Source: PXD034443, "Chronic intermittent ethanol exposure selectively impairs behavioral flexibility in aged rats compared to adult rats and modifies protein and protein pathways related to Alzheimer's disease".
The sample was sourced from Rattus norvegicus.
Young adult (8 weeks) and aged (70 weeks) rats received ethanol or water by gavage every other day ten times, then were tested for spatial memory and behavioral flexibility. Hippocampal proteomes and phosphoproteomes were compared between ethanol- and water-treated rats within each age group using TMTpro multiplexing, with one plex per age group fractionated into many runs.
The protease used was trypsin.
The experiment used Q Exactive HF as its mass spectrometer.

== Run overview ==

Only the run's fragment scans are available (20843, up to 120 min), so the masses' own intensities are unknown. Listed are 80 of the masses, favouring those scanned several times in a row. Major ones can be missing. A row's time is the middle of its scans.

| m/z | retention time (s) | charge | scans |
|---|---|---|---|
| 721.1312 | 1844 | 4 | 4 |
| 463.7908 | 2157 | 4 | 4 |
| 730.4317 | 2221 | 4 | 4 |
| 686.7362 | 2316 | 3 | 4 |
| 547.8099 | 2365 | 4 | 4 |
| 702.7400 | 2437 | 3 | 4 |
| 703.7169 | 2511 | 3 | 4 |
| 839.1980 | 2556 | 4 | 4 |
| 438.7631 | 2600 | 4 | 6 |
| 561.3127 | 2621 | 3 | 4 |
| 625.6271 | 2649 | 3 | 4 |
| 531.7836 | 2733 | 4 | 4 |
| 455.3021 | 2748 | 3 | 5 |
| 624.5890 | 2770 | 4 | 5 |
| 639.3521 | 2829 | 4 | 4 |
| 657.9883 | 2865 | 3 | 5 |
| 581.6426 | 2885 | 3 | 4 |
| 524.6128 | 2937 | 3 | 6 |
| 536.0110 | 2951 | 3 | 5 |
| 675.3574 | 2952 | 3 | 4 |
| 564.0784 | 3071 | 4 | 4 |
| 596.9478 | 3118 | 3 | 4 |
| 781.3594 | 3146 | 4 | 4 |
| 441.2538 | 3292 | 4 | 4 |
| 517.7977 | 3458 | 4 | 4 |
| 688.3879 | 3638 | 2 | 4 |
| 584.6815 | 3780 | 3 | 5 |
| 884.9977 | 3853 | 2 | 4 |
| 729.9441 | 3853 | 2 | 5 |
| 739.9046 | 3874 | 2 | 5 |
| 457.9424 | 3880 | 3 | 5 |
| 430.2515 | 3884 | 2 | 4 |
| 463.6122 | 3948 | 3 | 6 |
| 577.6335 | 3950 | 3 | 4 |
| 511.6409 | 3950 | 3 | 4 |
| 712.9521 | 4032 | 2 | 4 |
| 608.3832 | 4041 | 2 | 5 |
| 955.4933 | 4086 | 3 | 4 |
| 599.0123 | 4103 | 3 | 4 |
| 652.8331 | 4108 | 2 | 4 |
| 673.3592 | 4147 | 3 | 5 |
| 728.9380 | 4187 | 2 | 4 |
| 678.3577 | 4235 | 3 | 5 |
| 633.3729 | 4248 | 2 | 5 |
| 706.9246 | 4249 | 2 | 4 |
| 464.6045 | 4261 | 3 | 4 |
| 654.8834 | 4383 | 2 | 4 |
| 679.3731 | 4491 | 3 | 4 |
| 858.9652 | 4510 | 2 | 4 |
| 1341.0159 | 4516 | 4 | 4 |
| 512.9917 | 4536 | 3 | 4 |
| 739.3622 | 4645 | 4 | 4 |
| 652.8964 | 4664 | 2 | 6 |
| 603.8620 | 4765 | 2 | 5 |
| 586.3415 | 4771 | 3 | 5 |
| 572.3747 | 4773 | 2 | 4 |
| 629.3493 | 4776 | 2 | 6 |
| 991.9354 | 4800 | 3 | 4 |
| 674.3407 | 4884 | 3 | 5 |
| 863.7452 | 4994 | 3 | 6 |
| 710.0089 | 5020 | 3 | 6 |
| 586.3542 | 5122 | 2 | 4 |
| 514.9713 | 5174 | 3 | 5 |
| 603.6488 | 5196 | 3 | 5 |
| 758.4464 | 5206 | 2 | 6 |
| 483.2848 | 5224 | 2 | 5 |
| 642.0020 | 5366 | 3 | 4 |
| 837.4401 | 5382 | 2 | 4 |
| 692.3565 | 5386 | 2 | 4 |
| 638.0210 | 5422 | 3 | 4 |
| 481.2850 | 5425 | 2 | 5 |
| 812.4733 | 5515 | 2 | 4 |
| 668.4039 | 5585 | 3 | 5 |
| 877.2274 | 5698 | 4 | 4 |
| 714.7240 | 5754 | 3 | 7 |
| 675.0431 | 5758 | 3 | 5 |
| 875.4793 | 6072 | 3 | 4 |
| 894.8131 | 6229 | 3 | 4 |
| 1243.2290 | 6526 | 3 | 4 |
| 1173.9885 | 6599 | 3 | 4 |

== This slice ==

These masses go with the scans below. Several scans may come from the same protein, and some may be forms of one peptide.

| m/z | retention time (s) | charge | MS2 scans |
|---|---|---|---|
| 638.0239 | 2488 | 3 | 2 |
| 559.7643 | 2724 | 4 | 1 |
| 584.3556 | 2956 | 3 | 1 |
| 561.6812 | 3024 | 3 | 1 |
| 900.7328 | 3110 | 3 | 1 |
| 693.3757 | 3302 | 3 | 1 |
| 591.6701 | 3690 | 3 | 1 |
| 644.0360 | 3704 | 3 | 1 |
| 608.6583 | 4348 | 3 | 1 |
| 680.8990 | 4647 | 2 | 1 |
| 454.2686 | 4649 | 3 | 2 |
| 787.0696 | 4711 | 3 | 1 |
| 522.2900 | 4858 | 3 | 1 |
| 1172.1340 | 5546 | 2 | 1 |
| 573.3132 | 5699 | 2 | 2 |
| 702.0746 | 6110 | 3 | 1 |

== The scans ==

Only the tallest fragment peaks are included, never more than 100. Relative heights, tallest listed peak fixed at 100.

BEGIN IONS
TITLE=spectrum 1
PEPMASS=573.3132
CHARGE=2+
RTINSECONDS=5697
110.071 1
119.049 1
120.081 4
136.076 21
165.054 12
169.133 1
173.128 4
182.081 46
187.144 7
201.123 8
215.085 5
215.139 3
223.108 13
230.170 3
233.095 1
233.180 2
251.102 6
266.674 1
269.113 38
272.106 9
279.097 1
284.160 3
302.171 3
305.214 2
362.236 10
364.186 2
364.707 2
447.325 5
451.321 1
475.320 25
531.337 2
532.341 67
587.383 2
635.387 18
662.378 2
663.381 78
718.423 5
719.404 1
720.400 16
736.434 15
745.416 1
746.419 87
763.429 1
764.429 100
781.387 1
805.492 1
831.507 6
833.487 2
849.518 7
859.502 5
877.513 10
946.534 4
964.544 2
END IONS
Match: (+304.21)-GLGMTLSY (confident, 99%)
Explained peaks: {"imm. Y": 136.076, "internal LS-CO": 173.128, "y1": 182.081, "internal TL-CO": 187.144, "internal LS": 201.123, "internal MT-H2O": 215.085, "internal TL": 215.139, "internal MT": 233.095, "y2-H2O": 251.102, "y2": 269.113, "internal TLS-H2O": 284.160, "internal TLS": 302.171, "intact tag": 305.214, "b1": 362.236, "y3-H2O": 364.186, "a2": 447.325, "b2": 475.320, "b3": 532.341, "a4": 635.387, "b4": 663.381, "a5": 736.434, "b5-H2O": 746.419, "b5": 764.429, "a6": 849.518, "b6-H2O": 859.502, "b6": 877.513, "b7-H2O": 946.534, "b7": 964.544}

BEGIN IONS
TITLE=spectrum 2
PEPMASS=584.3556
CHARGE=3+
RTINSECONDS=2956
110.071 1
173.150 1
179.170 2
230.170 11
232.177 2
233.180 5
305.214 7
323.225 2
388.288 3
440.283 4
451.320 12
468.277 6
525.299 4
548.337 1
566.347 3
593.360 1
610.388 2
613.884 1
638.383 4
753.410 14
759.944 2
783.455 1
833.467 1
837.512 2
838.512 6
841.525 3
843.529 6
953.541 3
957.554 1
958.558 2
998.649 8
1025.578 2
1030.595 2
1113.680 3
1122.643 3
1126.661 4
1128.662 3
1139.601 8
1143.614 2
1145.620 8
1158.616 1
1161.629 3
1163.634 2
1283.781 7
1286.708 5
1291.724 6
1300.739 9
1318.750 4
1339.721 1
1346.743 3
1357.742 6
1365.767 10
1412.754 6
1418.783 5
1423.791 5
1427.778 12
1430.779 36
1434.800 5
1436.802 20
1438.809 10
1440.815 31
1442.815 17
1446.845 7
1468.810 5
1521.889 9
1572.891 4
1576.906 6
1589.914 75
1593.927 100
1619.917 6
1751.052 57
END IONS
Match: (+304.21)-YGIDK(+304.21)DK(+304.21) (probable, 90%)
Explained peaks: {"intact tag": 305.214, "a1": 440.283, "y1": 451.320, "b1": 468.277, "b2": 525.299, "y2-H2O": 548.337, "y2": 566.347, "b5++": 593.360, "a3": 610.388, "y5++": 613.884, "b3": 638.383, "b4": 753.410, "y3": 998.649, "y4": 1113.680, "y6": 1283.781, "b6": 1300.739, "prec": 1751.052}

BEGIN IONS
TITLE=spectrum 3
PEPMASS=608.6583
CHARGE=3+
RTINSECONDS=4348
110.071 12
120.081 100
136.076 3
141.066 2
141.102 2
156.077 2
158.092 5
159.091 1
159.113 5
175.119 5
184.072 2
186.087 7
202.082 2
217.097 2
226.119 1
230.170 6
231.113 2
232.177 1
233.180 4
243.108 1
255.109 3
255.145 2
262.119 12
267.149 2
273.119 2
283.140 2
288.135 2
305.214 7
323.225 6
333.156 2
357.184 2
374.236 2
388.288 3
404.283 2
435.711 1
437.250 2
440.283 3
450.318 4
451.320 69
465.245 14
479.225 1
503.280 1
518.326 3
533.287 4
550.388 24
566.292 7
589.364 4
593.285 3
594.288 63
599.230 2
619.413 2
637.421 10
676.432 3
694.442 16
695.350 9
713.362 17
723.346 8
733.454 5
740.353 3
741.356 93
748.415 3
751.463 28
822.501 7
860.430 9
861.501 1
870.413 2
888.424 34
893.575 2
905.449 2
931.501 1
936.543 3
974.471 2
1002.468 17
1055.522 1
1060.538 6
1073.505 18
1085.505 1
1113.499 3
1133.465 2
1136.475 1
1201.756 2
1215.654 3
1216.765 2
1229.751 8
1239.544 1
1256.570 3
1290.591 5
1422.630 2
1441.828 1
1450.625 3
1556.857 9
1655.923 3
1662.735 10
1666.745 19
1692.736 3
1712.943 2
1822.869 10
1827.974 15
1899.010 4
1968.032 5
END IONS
Match: (+304.21)-C(+57.02)EFFNAGGSVK(+304.21) (confident, 99%)
Explained peaks: {"imm. F": 120.081, "internal NA-CO": 158.092, "internal GGS-H2O": 184.072, "internal NA": 186.087, "internal GGS": 202.082, "internal NAG": 243.108, "internal FN": 262.119, "internal AGGS": 273.119, "intact tag": 305.214, "internal FNA": 333.156, "a1": 437.250, "y1": 451.320, "b1": 465.245, "y2": 550.388, "a2": 566.292, "b2": 594.288, "y3-H2O": 619.413, "y3": 637.421, "y4-H2O": 676.432, "y4": 694.442, "a3": 713.362, "b3-H2O": 723.346, "y5-H2O": 733.454, "b3": 741.356, "y5": 751.463, "y6": 822.501, "a4": 860.430, "b4-H2O": 870.413, "b4": 888.424, "y7": 936.543, "a5": 974.471, "b5": 1002.468, "b6": 1073.505, "b7-NH3": 1113.499, "b9-H2O": 1256.570}

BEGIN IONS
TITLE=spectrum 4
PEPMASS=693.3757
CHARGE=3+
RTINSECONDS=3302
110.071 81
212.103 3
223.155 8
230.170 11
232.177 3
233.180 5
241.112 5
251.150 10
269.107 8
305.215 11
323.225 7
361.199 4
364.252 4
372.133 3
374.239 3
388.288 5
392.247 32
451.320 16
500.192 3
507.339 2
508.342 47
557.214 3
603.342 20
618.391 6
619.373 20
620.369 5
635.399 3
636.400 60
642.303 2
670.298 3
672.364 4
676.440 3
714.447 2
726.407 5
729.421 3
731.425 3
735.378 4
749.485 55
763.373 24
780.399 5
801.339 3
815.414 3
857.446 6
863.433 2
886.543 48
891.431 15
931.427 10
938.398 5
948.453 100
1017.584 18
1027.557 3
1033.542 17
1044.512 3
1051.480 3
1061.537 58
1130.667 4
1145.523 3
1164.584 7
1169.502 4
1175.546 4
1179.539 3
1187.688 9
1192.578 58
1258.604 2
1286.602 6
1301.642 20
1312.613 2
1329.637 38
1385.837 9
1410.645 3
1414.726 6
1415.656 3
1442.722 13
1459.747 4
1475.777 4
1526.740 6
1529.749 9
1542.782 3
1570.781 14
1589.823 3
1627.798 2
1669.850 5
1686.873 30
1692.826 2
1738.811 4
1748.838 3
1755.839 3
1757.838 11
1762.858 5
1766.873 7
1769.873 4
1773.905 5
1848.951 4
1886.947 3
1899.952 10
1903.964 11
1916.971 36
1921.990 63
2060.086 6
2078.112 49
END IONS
Match: (+304.21)-SPNC(+57.02)QGLMHLQGK(+304.21) (confident, 99%)
Explained peaks: {"imm. H": 110.071, "internal PN": 212.103, "internal HL-CO": 223.155, "internal MH-CO": 241.112, "internal HL": 251.150, "internal MH": 269.107, "intact tag": 305.215, "a1": 364.252, "internal PNC(+57.02)": 372.133, "b1": 392.247, "y1": 451.320, "internal PNC(+57.02)Q": 500.192, "y2": 508.342, "internal PNC(+57.02)QG": 557.214, "b3": 603.342, "y3-H2O": 618.391, "y3-NH3": 619.373, "y3": 636.400, "internal PNC(+57.02)QGL": 670.298, "a4": 735.378, "y4": 749.485, "b4": 763.373, "a5": 863.433, "y5": 886.543, "b5": 891.431, "b6-NH3": 931.427, "b6": 948.453, "y6": 1017.584, "a7": 1033.542, "b7-NH3": 1044.512, "b7": 1061.537, "y7": 1130.667, "a8": 1164.584, "b8-NH3": 1175.546, "y8": 1187.688, "b8": 1192.578, "a9": 1301.642, "b9-NH3": 1312.613, "b9": 1329.637, "a10": 1414.726, "b10": 1442.722, "y10": 1475.777, "a11": 1542.782, "b11": 1570.781, "y11": 1589.823, "b12": 1627.798, "y12-NH3": 1669.850, "y12": 1686.873, "prec": 2078.112}

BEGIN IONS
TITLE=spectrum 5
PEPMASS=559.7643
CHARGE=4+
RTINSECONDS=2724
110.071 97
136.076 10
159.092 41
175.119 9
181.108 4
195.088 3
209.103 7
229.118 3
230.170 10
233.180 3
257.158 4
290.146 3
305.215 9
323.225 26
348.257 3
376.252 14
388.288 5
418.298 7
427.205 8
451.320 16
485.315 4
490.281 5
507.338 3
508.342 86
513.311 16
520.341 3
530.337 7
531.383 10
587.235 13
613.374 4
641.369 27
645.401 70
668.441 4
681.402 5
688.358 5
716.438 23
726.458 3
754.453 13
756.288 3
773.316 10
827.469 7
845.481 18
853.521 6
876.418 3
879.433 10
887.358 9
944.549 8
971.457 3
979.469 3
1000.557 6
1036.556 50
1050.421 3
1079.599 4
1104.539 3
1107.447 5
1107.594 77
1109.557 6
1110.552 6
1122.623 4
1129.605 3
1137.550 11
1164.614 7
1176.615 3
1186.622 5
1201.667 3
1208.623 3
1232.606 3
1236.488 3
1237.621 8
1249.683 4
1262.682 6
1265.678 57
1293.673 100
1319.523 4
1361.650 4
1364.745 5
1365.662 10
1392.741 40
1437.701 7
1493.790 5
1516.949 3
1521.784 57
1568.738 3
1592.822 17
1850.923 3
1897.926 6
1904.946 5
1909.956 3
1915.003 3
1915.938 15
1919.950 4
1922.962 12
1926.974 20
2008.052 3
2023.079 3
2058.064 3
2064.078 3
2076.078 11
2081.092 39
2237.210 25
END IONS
Match: (+304.21)-AHQLVM(+15.99)EGYNWC(+57.02)HDR (confident, 99%)
Explained peaks: {"imm. H": 110.071, "imm. Y": 136.076, "imm. W": 159.092, "y1": 175.119, "b2++": 257.158, "y2": 290.146, "intact tag": 305.215, "a1": 348.257, "b1": 376.252, "y3": 427.205, "a2": 485.315, "b2": 513.311, "y4": 587.235, "a3": 613.374, "b3": 641.369, "a4": 726.458, "b4": 754.453, "y5-NH3": 756.288, "y5": 773.316, "b5": 853.521, "y6": 887.358, "b6": 1000.557, "y7": 1050.421, "y8": 1107.447, "b8-CH4SO": 1122.623, "b7": 1129.605, "b8": 1186.622, "y9": 1236.488, "y10-CH4SO": 1319.523}

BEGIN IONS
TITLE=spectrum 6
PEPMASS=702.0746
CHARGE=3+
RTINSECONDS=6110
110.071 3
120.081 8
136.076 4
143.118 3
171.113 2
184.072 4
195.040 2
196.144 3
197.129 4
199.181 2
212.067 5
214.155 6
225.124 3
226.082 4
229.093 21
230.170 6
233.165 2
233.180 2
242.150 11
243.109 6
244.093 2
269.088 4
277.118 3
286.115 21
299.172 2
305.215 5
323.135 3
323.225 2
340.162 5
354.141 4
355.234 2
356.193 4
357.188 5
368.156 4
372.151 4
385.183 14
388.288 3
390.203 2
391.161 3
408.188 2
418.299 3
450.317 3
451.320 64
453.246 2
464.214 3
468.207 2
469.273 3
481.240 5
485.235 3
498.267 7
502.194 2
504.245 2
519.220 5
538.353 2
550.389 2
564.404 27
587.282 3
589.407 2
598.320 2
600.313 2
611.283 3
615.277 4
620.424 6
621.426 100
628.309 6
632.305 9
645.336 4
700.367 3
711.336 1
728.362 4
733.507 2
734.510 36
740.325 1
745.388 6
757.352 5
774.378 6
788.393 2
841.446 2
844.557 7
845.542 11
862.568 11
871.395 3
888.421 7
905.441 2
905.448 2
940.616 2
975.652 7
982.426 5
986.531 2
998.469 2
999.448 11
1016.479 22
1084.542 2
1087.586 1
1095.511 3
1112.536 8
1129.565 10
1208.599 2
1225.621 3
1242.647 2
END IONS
Match: NNGVLFENQLLQIGLK(+304.21) (confident, 99%)
Explained peaks: {"imm. F": 120.081, "internal IG-CO": 143.118, "internal IG": 171.113, "b2-NH3": 212.067, "internal QL-CO": 214.155, "internal EN-H2O": 226.082, "b2": 229.093, "internal QL": 242.150, "internal NQ": 243.109, "internal EN": 244.093, "b3-NH3": 269.088, "internal FE": 277.118, "b3": 286.115, "internal QIG": 299.172, "intact tag": 305.215, "internal ENQ-H2O": 354.141, "internal QLL": 355.234, "internal NQL": 356.193, "a4": 357.188, "b4-NH3": 368.156, "internal ENQ": 372.151, "b4": 385.183, "internal LFE": 390.203, "internal FEN": 391.161, "y1": 451.320, "b5-NH3": 481.240, "internal ENQL": 485.235, "b5": 498.267, "internal LFEN": 504.245, "internal FENQ": 519.220, "y2": 564.404, "y3": 621.426, "b6-NH3": 628.309, "b6": 645.336, "y4": 734.510, "b7-NH3": 757.352, "b7": 774.378, "y5-NH3": 845.542, "y5": 862.568, "b8-NH3": 871.395, "b8": 888.421, "y6": 975.652, "b9-H2O": 998.469, "b9-NH3": 999.448, "b9": 1016.479, "b10-NH3": 1112.536, "b10": 1129.565, "b11-NH3": 1225.621, "b11": 1242.647}

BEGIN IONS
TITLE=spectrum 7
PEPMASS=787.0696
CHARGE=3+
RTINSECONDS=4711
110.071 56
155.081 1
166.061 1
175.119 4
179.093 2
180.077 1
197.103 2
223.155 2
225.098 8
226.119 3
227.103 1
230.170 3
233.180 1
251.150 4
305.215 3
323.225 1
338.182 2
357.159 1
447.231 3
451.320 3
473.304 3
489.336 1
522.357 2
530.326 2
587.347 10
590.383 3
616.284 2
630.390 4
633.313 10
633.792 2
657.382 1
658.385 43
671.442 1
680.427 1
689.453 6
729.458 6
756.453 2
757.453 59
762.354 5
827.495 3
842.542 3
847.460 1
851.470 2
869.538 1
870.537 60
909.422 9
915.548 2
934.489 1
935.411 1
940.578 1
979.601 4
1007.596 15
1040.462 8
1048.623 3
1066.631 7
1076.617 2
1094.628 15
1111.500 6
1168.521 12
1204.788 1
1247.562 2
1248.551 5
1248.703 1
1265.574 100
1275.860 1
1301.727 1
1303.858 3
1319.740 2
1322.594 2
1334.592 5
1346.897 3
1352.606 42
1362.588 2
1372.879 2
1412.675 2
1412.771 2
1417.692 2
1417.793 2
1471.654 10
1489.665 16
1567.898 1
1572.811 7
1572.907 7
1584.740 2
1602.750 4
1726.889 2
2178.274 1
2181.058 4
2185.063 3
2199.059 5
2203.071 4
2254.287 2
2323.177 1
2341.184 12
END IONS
Match: (+304.21)-PAGGAVLHSPGAMFEWGSQR (confident, 99%)
Explained peaks: {"imm. H": 110.071, "internal PG": 155.081, "y1": 175.119, "internal HS-CO": 197.103, "internal LH-CO": 223.155, "internal HS": 225.098, "internal PGA": 226.119, "internal LH": 251.150, "intact tag": 305.215, "internal LHS": 338.182, "internal PGAM": 357.159, "y4": 447.231, "b2": 473.304, "b3": 530.326, "b4": 587.347, "y5-NH3": 616.284, "a5": 630.390, "y5": 633.313, "b5": 658.385, "a6": 729.458, "b6": 757.453, "y6": 762.354, "a7": 842.542, "b7": 870.537, "y7": 909.422, "a8": 979.601, "b8": 1007.596, "y8": 1040.462, "a9": 1066.631, "b9-H2O": 1076.617, "b9": 1094.628, "y9": 1111.500, "y10": 1168.521, "y11-H2O": 1247.562, "y11-NH3": 1248.551, "b11": 1248.703, "y11": 1265.574, "b12-H2O": 1301.727, "b12": 1319.740, "y12-H2O": 1334.592, "y12": 1352.606, "y13-H2O": 1471.654, "y13": 1489.665, "y14-H2O": 1584.740, "y14": 1602.750, "b15": 1726.889}

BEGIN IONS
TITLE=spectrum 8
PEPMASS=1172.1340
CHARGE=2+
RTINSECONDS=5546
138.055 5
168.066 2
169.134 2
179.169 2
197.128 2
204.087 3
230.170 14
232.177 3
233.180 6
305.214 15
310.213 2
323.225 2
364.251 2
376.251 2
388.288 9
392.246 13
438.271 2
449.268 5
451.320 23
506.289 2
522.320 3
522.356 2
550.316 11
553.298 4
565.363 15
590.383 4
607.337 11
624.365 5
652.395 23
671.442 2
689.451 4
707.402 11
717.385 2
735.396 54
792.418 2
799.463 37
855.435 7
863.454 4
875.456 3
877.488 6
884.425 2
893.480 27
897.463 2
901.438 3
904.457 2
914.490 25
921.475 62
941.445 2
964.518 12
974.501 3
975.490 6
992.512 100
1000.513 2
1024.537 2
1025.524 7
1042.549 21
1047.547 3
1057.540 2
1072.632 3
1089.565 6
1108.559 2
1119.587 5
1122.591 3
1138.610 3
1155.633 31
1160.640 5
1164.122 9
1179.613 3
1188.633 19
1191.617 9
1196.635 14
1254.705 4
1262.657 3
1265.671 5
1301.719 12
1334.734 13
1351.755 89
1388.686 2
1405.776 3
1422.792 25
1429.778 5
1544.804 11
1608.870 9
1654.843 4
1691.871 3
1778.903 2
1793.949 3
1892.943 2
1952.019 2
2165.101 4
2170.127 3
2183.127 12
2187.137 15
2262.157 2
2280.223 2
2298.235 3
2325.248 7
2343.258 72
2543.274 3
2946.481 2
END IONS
Match: (+304.21)-SGTGQWAPVLQDFSNK(+304.21) (confident, 99%)
Explained peaks: {"internal PV-CO": 169.134, "internal PV": 197.128, "intact tag": 305.214, "internal PVL": 310.213, "a1": 364.251, "b1": 392.246, "internal PVLQ": 438.271, "b2": 449.268, "y1": 451.320, "a3": 522.320, "b3": 550.316, "internal PVLQD": 553.298, "y2": 565.363, "b4": 607.337, "y3": 652.395, "a5": 707.402, "b5-H2O": 717.385, "b5": 735.396, "y4": 799.463, "a6": 893.480, "b6-NH3": 904.457, "y5": 914.490, "b6": 921.475, "a7": 964.518, "b7-H2O": 974.501, "b7-NH3": 975.490, "b7": 992.512, "y6-H2O": 1024.537, "y6-NH3": 1025.524, "y6": 1042.549, "b8": 1089.565, "y7-NH3": 1138.610, "y7": 1155.633, "a9": 1160.640, "b9": 1188.633, "y8": 1254.705, "b10": 1301.719, "y9-NH3": 1334.734, "y9": 1351.755, "y10-NH3": 1405.776, "y10": 1422.792, "b11": 1429.778, "b12": 1544.804, "y11": 1608.870, "b13": 1691.871, "b14": 1778.903, "y13": 1793.949, "b15": 1892.943, "y15": 1952.019, "prec": 2343.258}

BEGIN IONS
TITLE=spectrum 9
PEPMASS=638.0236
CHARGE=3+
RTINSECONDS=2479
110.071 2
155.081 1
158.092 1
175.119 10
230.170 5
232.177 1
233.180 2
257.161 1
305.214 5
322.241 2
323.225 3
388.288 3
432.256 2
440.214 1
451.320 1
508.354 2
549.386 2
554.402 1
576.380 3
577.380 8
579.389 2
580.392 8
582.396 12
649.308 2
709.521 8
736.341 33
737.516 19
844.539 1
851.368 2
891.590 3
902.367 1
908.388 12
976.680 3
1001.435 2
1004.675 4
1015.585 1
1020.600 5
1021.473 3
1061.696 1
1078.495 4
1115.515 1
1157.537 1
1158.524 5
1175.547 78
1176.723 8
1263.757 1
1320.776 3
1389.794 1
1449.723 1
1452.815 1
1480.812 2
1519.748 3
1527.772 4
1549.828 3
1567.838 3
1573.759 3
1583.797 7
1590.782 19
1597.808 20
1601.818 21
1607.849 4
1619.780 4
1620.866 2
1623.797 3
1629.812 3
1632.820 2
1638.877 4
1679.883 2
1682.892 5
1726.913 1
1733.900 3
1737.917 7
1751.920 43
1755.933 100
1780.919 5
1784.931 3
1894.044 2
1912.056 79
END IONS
Match: (+304.21)-K(+304.21)PGIGDSGC(+57.02)SAVR (confident, 99%)
Explained peaks: {"y1-NH3": 158.092, "y1": 175.119, "y2-NH3": 257.161, "intact tag": 305.214, "y4": 432.256, "internal PGIGD": 440.214, "y6": 649.308, "a1": 709.521, "y7": 736.341, "b1": 737.516, "y8": 851.368, "b3": 891.590, "y9": 908.388, "a4": 976.680, "b4": 1004.675, "y10": 1021.473, "b5": 1061.696, "y11": 1078.495, "y12-H2O": 1157.537, "y12-NH3": 1158.524, "y12": 1175.547, "b6": 1176.723, "b7": 1263.757, "b8": 1320.776, "a9": 1452.815, "b9": 1480.812, "b10-H2O": 1549.828, "b10": 1567.838, "b11-H2O": 1620.866, "b11": 1638.877, "prec": 1912.056}

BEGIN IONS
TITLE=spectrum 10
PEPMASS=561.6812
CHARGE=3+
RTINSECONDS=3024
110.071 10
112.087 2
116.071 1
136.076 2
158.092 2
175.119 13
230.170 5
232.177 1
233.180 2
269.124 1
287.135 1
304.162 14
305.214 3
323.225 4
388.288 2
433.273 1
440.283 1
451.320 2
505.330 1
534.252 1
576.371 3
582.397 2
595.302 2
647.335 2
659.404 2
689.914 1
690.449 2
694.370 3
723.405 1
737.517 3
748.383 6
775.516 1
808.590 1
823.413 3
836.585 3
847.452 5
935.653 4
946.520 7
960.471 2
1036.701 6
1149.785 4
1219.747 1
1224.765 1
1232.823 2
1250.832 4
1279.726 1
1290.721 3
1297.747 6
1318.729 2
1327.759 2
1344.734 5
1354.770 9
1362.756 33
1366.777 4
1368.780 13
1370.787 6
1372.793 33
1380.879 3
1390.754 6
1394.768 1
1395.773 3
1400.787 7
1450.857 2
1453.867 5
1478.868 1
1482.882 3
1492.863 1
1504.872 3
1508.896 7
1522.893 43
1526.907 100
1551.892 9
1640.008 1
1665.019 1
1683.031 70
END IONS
Match: (+304.21)-K(+304.21)VVTLTEER (confident, 99%)
Explained peaks: {"imm. R-NH3": 112.087, "y1-NH3": 158.092, "y1": 175.119, "y2-NH3": 287.135, "y2": 304.162, "intact tag": 305.214, "y4": 534.252, "y5": 647.335, "b1": 737.517, "y6": 748.383, "a2": 808.590, "b2": 836.585, "y7": 847.452, "b3": 935.653, "y8": 946.520, "b4": 1036.701, "b5": 1149.785, "b6-H2O": 1232.823, "b6": 1250.832, "prec": 1683.031}

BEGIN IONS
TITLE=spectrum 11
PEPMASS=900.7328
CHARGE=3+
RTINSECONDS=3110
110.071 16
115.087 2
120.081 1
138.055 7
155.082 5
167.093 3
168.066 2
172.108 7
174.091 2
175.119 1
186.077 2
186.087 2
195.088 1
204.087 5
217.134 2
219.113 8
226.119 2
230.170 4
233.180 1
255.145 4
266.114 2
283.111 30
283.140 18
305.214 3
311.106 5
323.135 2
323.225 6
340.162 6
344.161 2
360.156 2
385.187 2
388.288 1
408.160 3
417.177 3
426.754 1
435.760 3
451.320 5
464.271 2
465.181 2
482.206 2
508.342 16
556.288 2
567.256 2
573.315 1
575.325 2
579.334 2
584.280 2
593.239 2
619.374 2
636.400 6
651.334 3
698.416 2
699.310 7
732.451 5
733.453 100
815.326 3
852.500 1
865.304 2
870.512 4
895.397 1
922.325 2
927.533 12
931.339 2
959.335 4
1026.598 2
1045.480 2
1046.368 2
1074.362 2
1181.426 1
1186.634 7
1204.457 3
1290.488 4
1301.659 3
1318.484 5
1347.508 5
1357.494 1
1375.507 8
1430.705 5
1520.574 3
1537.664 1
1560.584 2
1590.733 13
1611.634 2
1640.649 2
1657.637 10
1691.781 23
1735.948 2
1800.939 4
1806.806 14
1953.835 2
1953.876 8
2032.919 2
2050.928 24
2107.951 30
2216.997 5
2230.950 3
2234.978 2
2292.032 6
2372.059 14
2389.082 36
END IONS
Match: M(+15.99)YPGQGPFDTC(+57.02)EDC(+57.02)VGHPQGK(+304.21) (probable, 95%)
Explained peaks: {"imm. H": 110.071, "imm. F": 120.081, "internal PG": 155.082, "internal GH-CO": 167.093, "internal GQ": 186.087, "internal GH": 195.088, "internal PQ": 226.119, "a2": 283.111, "internal PGQ": 283.140, "intact tag": 305.214, "b2": 311.106, "internal PGQG": 340.162, "b3-CH4SO": 344.161, "internal PFD": 360.156, "b3": 408.160, "internal GPFD": 417.177, "y5++": 435.760, "y1": 451.320, "y6++": 464.271, "b4": 465.181, "y2": 508.342, "internal PGQGPF": 584.280, "b5": 593.239, "y3-NH3": 619.374, "y3": 636.400, "y9++": 651.334, "y4": 733.453, "y5": 870.512, "y13-NH3++": 895.397, "y6": 927.533, "y7": 1026.598, "y16-H2O++": 1045.480, "y8": 1186.634, "y9": 1301.659, "y10": 1430.705, "y11": 1590.733, "y12": 1691.781, "y13": 1806.806, "y14": 1953.876, "y15-H2O": 2032.919, "y15": 2050.928, "y16": 2107.951, "y19-H2O": 2372.059}

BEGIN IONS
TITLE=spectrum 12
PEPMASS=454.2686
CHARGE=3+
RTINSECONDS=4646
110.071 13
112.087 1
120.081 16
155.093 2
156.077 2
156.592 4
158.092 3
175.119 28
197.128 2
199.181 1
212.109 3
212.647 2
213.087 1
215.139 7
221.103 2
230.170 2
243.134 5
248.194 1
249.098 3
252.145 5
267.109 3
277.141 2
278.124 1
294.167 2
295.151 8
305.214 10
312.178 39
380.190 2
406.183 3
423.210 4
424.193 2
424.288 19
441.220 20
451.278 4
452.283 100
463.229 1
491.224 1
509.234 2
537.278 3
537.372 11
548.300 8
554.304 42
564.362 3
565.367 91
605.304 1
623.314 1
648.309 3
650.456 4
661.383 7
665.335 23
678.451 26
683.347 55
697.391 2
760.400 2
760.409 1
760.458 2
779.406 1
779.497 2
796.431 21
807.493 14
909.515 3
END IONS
Match: (+304.21)-FLLELEHR (confident, 99%)
Explained peaks: {"imm. H": 110.071, "imm. R-NH3": 112.087, "imm. F": 120.081, "y2++": 156.592, "y1-NH3": 158.092, "y1": 175.119, "y3-H2O++": 212.109, "internal LE-CO": 215.139, "internal LE": 243.134, "internal EH-H2O": 249.098, "internal EH": 267.109, "y2-H2O": 294.167, "y2-NH3": 295.151, "intact tag": 305.214, "y2": 312.178, "internal LEH": 380.190, "y3-H2O": 423.210, "y3-NH3": 424.193, "a1": 424.288, "y3": 441.220, "b1": 452.283, "internal ELEH": 509.234, "y4-NH3": 537.278, "a2": 537.372, "y4": 554.304, "b2": 565.367, "a3": 650.456, "y5-H2O": 665.335, "b3": 678.451, "y5": 683.347, "y6-NH3": 779.406, "a4": 779.497, "y6": 796.431, "b4": 807.493, "y7": 909.515}

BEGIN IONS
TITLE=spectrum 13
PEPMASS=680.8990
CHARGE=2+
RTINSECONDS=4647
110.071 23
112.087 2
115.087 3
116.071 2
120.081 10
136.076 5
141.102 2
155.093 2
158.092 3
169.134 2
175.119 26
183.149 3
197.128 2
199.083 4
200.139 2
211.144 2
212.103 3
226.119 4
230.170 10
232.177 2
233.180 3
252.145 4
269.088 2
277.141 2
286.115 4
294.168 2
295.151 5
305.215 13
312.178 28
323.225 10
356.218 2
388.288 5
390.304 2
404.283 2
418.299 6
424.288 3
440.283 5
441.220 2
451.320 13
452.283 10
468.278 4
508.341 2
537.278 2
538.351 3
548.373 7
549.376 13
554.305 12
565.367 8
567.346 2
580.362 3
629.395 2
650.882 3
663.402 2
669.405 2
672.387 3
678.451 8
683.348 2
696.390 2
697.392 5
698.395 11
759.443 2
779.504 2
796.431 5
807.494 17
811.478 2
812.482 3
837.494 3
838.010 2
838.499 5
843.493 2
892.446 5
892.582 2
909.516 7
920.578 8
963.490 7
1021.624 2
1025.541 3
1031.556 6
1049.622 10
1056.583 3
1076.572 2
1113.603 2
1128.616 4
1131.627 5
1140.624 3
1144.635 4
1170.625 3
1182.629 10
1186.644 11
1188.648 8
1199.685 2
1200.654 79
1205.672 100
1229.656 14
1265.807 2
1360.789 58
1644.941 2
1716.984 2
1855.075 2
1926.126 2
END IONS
The same neutral mass as scan 12, in a different charge state and at about the same time. The peaks in common include scan 12's b4, y1, y2, y3, y4, y5, y6 and y7.
Match: (+304.21)-FLLELEHR (confident, 99%)
Explained peaks: {"imm. H": 110.071, "imm. R-NH3": 112.087, "imm. F": 120.081, "y1-NH3": 158.092, "y1": 175.119, "y2-H2O": 294.168, "y2-NH3": 295.151, "intact tag": 305.215, "y2": 312.178, "internal LLE": 356.218, "a1": 424.288, "y3": 441.220, "b1": 452.283, "y4-NH3": 537.278, "y4": 554.305, "b2": 565.367, "prec-NH3++": 672.387, "b3": 678.451, "y5": 683.348, "a4": 779.504, "y6": 796.431, "b4": 807.494, "a5": 892.582, "y7": 909.516, "b5": 920.578, "a6": 1021.624, "b6": 1049.622, "prec": 1360.789}

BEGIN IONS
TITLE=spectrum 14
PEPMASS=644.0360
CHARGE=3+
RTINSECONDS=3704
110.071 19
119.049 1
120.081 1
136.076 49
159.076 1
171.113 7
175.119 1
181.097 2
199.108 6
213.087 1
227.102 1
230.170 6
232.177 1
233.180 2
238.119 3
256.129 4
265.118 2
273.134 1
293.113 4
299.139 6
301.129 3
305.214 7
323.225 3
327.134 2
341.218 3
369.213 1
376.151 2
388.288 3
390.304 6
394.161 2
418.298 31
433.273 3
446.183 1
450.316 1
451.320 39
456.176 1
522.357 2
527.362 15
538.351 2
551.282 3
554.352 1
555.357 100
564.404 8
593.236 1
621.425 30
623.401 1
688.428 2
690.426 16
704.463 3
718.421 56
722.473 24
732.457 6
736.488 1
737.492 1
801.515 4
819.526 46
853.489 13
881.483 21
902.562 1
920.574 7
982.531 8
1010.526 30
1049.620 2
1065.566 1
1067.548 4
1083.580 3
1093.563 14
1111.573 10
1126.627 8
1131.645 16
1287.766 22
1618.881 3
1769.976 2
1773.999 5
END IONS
Match: (+304.21)-LHYYETPTGIK(+304.21) (confident, 99%)
Explained peaks: {"imm. H": 110.071, "imm. Y": 136.076, "internal TG": 159.076, "internal GI": 171.113, "internal TP-H2O": 181.097, "internal TP": 199.108, "internal PTG-H2O": 238.119, "internal PTG": 256.129, "internal YE-CO": 265.118, "internal HY-CO": 273.134, "internal YE": 293.113, "internal YY-CO": 299.139, "internal HY": 301.129, "intact tag": 305.214, "internal YY": 327.134, "internal PTGI": 369.213, "internal YET-H2O": 376.151, "a1": 390.304, "internal YET": 394.161, "b1": 418.298, "y1": 451.320, "internal YYE": 456.176, "a2": 527.362, "b2": 555.357, "y2": 564.404, "internal HYYE": 593.236, "y3": 621.425, "a3": 690.426, "y4-H2O": 704.463, "b3": 718.421, "y4": 722.473, "y5-H2O": 801.515, "y5": 819.526, "a4": 853.489, "b4": 881.483, "y6-H2O": 902.562, "y6": 920.574, "a5": 982.531, "b5": 1010.526, "y7": 1049.620, "a6": 1083.580, "b6-H2O": 1093.563, "b6": 1111.573}

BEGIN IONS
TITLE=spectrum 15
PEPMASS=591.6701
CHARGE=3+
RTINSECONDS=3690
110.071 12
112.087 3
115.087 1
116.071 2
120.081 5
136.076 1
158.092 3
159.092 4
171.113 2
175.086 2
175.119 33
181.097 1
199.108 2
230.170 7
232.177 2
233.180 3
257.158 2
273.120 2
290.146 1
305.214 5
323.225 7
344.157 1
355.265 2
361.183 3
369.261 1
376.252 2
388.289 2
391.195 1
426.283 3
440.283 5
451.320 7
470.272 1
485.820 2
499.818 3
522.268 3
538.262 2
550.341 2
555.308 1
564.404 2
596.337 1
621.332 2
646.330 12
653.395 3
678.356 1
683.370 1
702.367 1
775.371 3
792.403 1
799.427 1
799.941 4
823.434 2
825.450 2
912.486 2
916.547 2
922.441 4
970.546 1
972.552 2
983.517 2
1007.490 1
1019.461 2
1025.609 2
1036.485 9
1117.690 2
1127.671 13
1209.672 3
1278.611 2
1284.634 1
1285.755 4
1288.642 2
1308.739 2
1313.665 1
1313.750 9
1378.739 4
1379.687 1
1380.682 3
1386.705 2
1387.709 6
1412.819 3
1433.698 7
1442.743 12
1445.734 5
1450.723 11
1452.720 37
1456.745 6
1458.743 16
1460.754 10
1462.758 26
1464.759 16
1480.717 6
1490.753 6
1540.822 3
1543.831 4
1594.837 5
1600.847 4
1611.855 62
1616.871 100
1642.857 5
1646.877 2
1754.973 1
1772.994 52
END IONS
Match: (+304.21)-K(+304.21)NFEWVADR (confident, 99%)
Explained peaks: {"imm. R-NH3": 112.087, "imm. F": 120.081, "y1-NH3": 158.092, "imm. W": 159.092, "y1": 175.119, "y3++": 181.097, "y2-NH3": 273.120, "y2": 290.146, "intact tag": 305.214, "y3-NH3": 344.157, "y3": 361.183, "b1++": 369.261, "b2++": 426.283, "b3++": 499.818, "y5": 646.330, "y6": 775.371, "b8++": 799.941, "y7": 922.441, "y8-NH3": 1019.461, "y8": 1036.485, "b4": 1127.671, "a5": 1285.755, "b5": 1313.750, "b6": 1412.819, "prec": 1772.994}

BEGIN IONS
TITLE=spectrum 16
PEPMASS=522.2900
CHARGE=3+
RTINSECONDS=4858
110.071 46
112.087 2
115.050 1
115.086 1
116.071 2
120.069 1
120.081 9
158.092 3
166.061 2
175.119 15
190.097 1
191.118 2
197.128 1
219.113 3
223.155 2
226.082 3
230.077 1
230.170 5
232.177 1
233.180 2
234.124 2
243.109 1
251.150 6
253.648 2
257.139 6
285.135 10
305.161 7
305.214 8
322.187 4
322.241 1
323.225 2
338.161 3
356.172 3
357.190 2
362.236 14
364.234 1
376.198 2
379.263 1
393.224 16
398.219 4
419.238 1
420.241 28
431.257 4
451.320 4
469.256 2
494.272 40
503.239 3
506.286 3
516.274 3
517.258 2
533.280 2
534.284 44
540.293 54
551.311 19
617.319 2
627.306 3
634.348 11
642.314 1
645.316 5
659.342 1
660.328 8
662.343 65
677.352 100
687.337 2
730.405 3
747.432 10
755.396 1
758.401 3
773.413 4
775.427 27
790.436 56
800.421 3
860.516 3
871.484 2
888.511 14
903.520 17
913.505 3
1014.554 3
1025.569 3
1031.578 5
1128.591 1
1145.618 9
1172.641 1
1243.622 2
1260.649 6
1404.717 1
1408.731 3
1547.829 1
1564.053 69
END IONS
Match: (+304.21)-N(+0.98)NQLLHFAFR (confident, 98%)
Explained peaks: {"imm. H": 110.071, "imm. R-NH3": 112.087, "imm. F": 120.081, "y1-NH3": 158.092, "y1": 175.119, "internal FA-CO": 191.118, "internal FA": 219.113, "internal LH-CO": 223.155, "internal NQ": 243.109, "internal LH": 251.150, "internal HF-CO": 257.139, "internal HF": 285.135, "y2-NH3": 305.161, "intact tag": 305.214, "y2": 322.187, "internal HFA": 356.172, "internal LLH": 364.234, "y3-NH3": 376.198, "y3": 393.224, "internal LHF": 398.219, "b1": 420.241, "internal LHFA": 469.256, "internal HFAF": 503.239, "a2": 506.286, "b2-H2O": 516.274, "b2-NH3": 517.258, "b2": 534.284, "y4": 540.293, "a3": 634.348, "b3-NH3": 645.316, "y5-NH3": 660.328, "b3": 662.343, "y5": 677.352, "a4": 747.432, "b4-NH3": 758.401, "y6-NH3": 773.413, "b4": 775.427, "y6": 790.436, "a5": 860.516, "b5-NH3": 871.484, "b5": 888.511, "y7": 903.520, "y8-NH3": 1014.554, "b6": 1025.569, "y8": 1031.578, "y9-NH3": 1128.591, "y9": 1145.618, "b7": 1172.641}

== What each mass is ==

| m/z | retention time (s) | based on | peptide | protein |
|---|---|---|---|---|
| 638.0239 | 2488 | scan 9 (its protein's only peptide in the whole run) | (+304.21)-K(+304.21)PGIGDSGC(+57.02)SAVR | Irgq (rests on one peptide) |
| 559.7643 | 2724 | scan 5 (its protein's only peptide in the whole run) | (+304.21)-AHQLVM(+15.99)EGYNWC(+57.02)HDR | Ppp2ca (or a close relative) (rests on one peptide) |
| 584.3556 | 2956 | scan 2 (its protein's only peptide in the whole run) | (+304.21)-YGIDK(+304.21)DK(+304.21) | Cttn (rests on one peptide) |
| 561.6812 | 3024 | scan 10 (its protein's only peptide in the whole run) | (+304.21)-K(+304.21)VVTLTEER | Cox4i2 (rests on one peptide) |
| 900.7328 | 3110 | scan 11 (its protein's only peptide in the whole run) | M(+15.99)YPGQGPFDTC(+57.02)EDC(+57.02)VGHPQGK(+304.21) | Dlgap3 (rests on one peptide) |
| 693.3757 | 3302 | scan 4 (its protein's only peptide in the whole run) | (+304.21)-SPNC(+57.02)QGLMHLQGK(+304.21) | Wdr82 (rests on one peptide) |
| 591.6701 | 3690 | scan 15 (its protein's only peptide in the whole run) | (+304.21)-K(+304.21)NFEWVADR | Paics (rests on one peptide) |
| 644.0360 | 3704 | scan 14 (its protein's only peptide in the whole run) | (+304.21)-LHYYETPTGIK(+304.21) | Trappc1 (rests on one peptide) |
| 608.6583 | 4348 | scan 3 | (+304.21)-C(+57.02)EFFNAGGSVK(+304.21) | Cbs |
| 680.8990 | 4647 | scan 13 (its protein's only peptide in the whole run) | (+304.21)-FLLELEHR | Ngef (rests on one peptide) |
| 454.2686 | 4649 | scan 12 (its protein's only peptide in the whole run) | (+304.21)-FLLELEHR | Ngef (rests on one peptide) |
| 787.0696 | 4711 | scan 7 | (+304.21)-PAGGAVLHSPGAMFEWGSQR | Rogdi |
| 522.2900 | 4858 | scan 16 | (+304.21)-N(+0.98)NQLLHFAFR | Rogdi |
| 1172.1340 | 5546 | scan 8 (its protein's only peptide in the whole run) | (+304.21)-SGTGQWAPVLQDFSNK(+304.21) | Itfg1 (rests on one peptide) |
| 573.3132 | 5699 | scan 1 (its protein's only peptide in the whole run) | (+304.21)-GLGMTLSY | Ndufs8 (rests on one peptide) |
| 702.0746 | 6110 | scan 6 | NNGVLFENQLLQIGLK(+304.21) | Ap2a2 |

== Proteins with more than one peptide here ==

- Scans 7 and 16: 2 peptides of Protein rogdi homolog (Rogdi, Q4V7D2). These scans cover residues 94-103 and 219-238 of its 287 residues.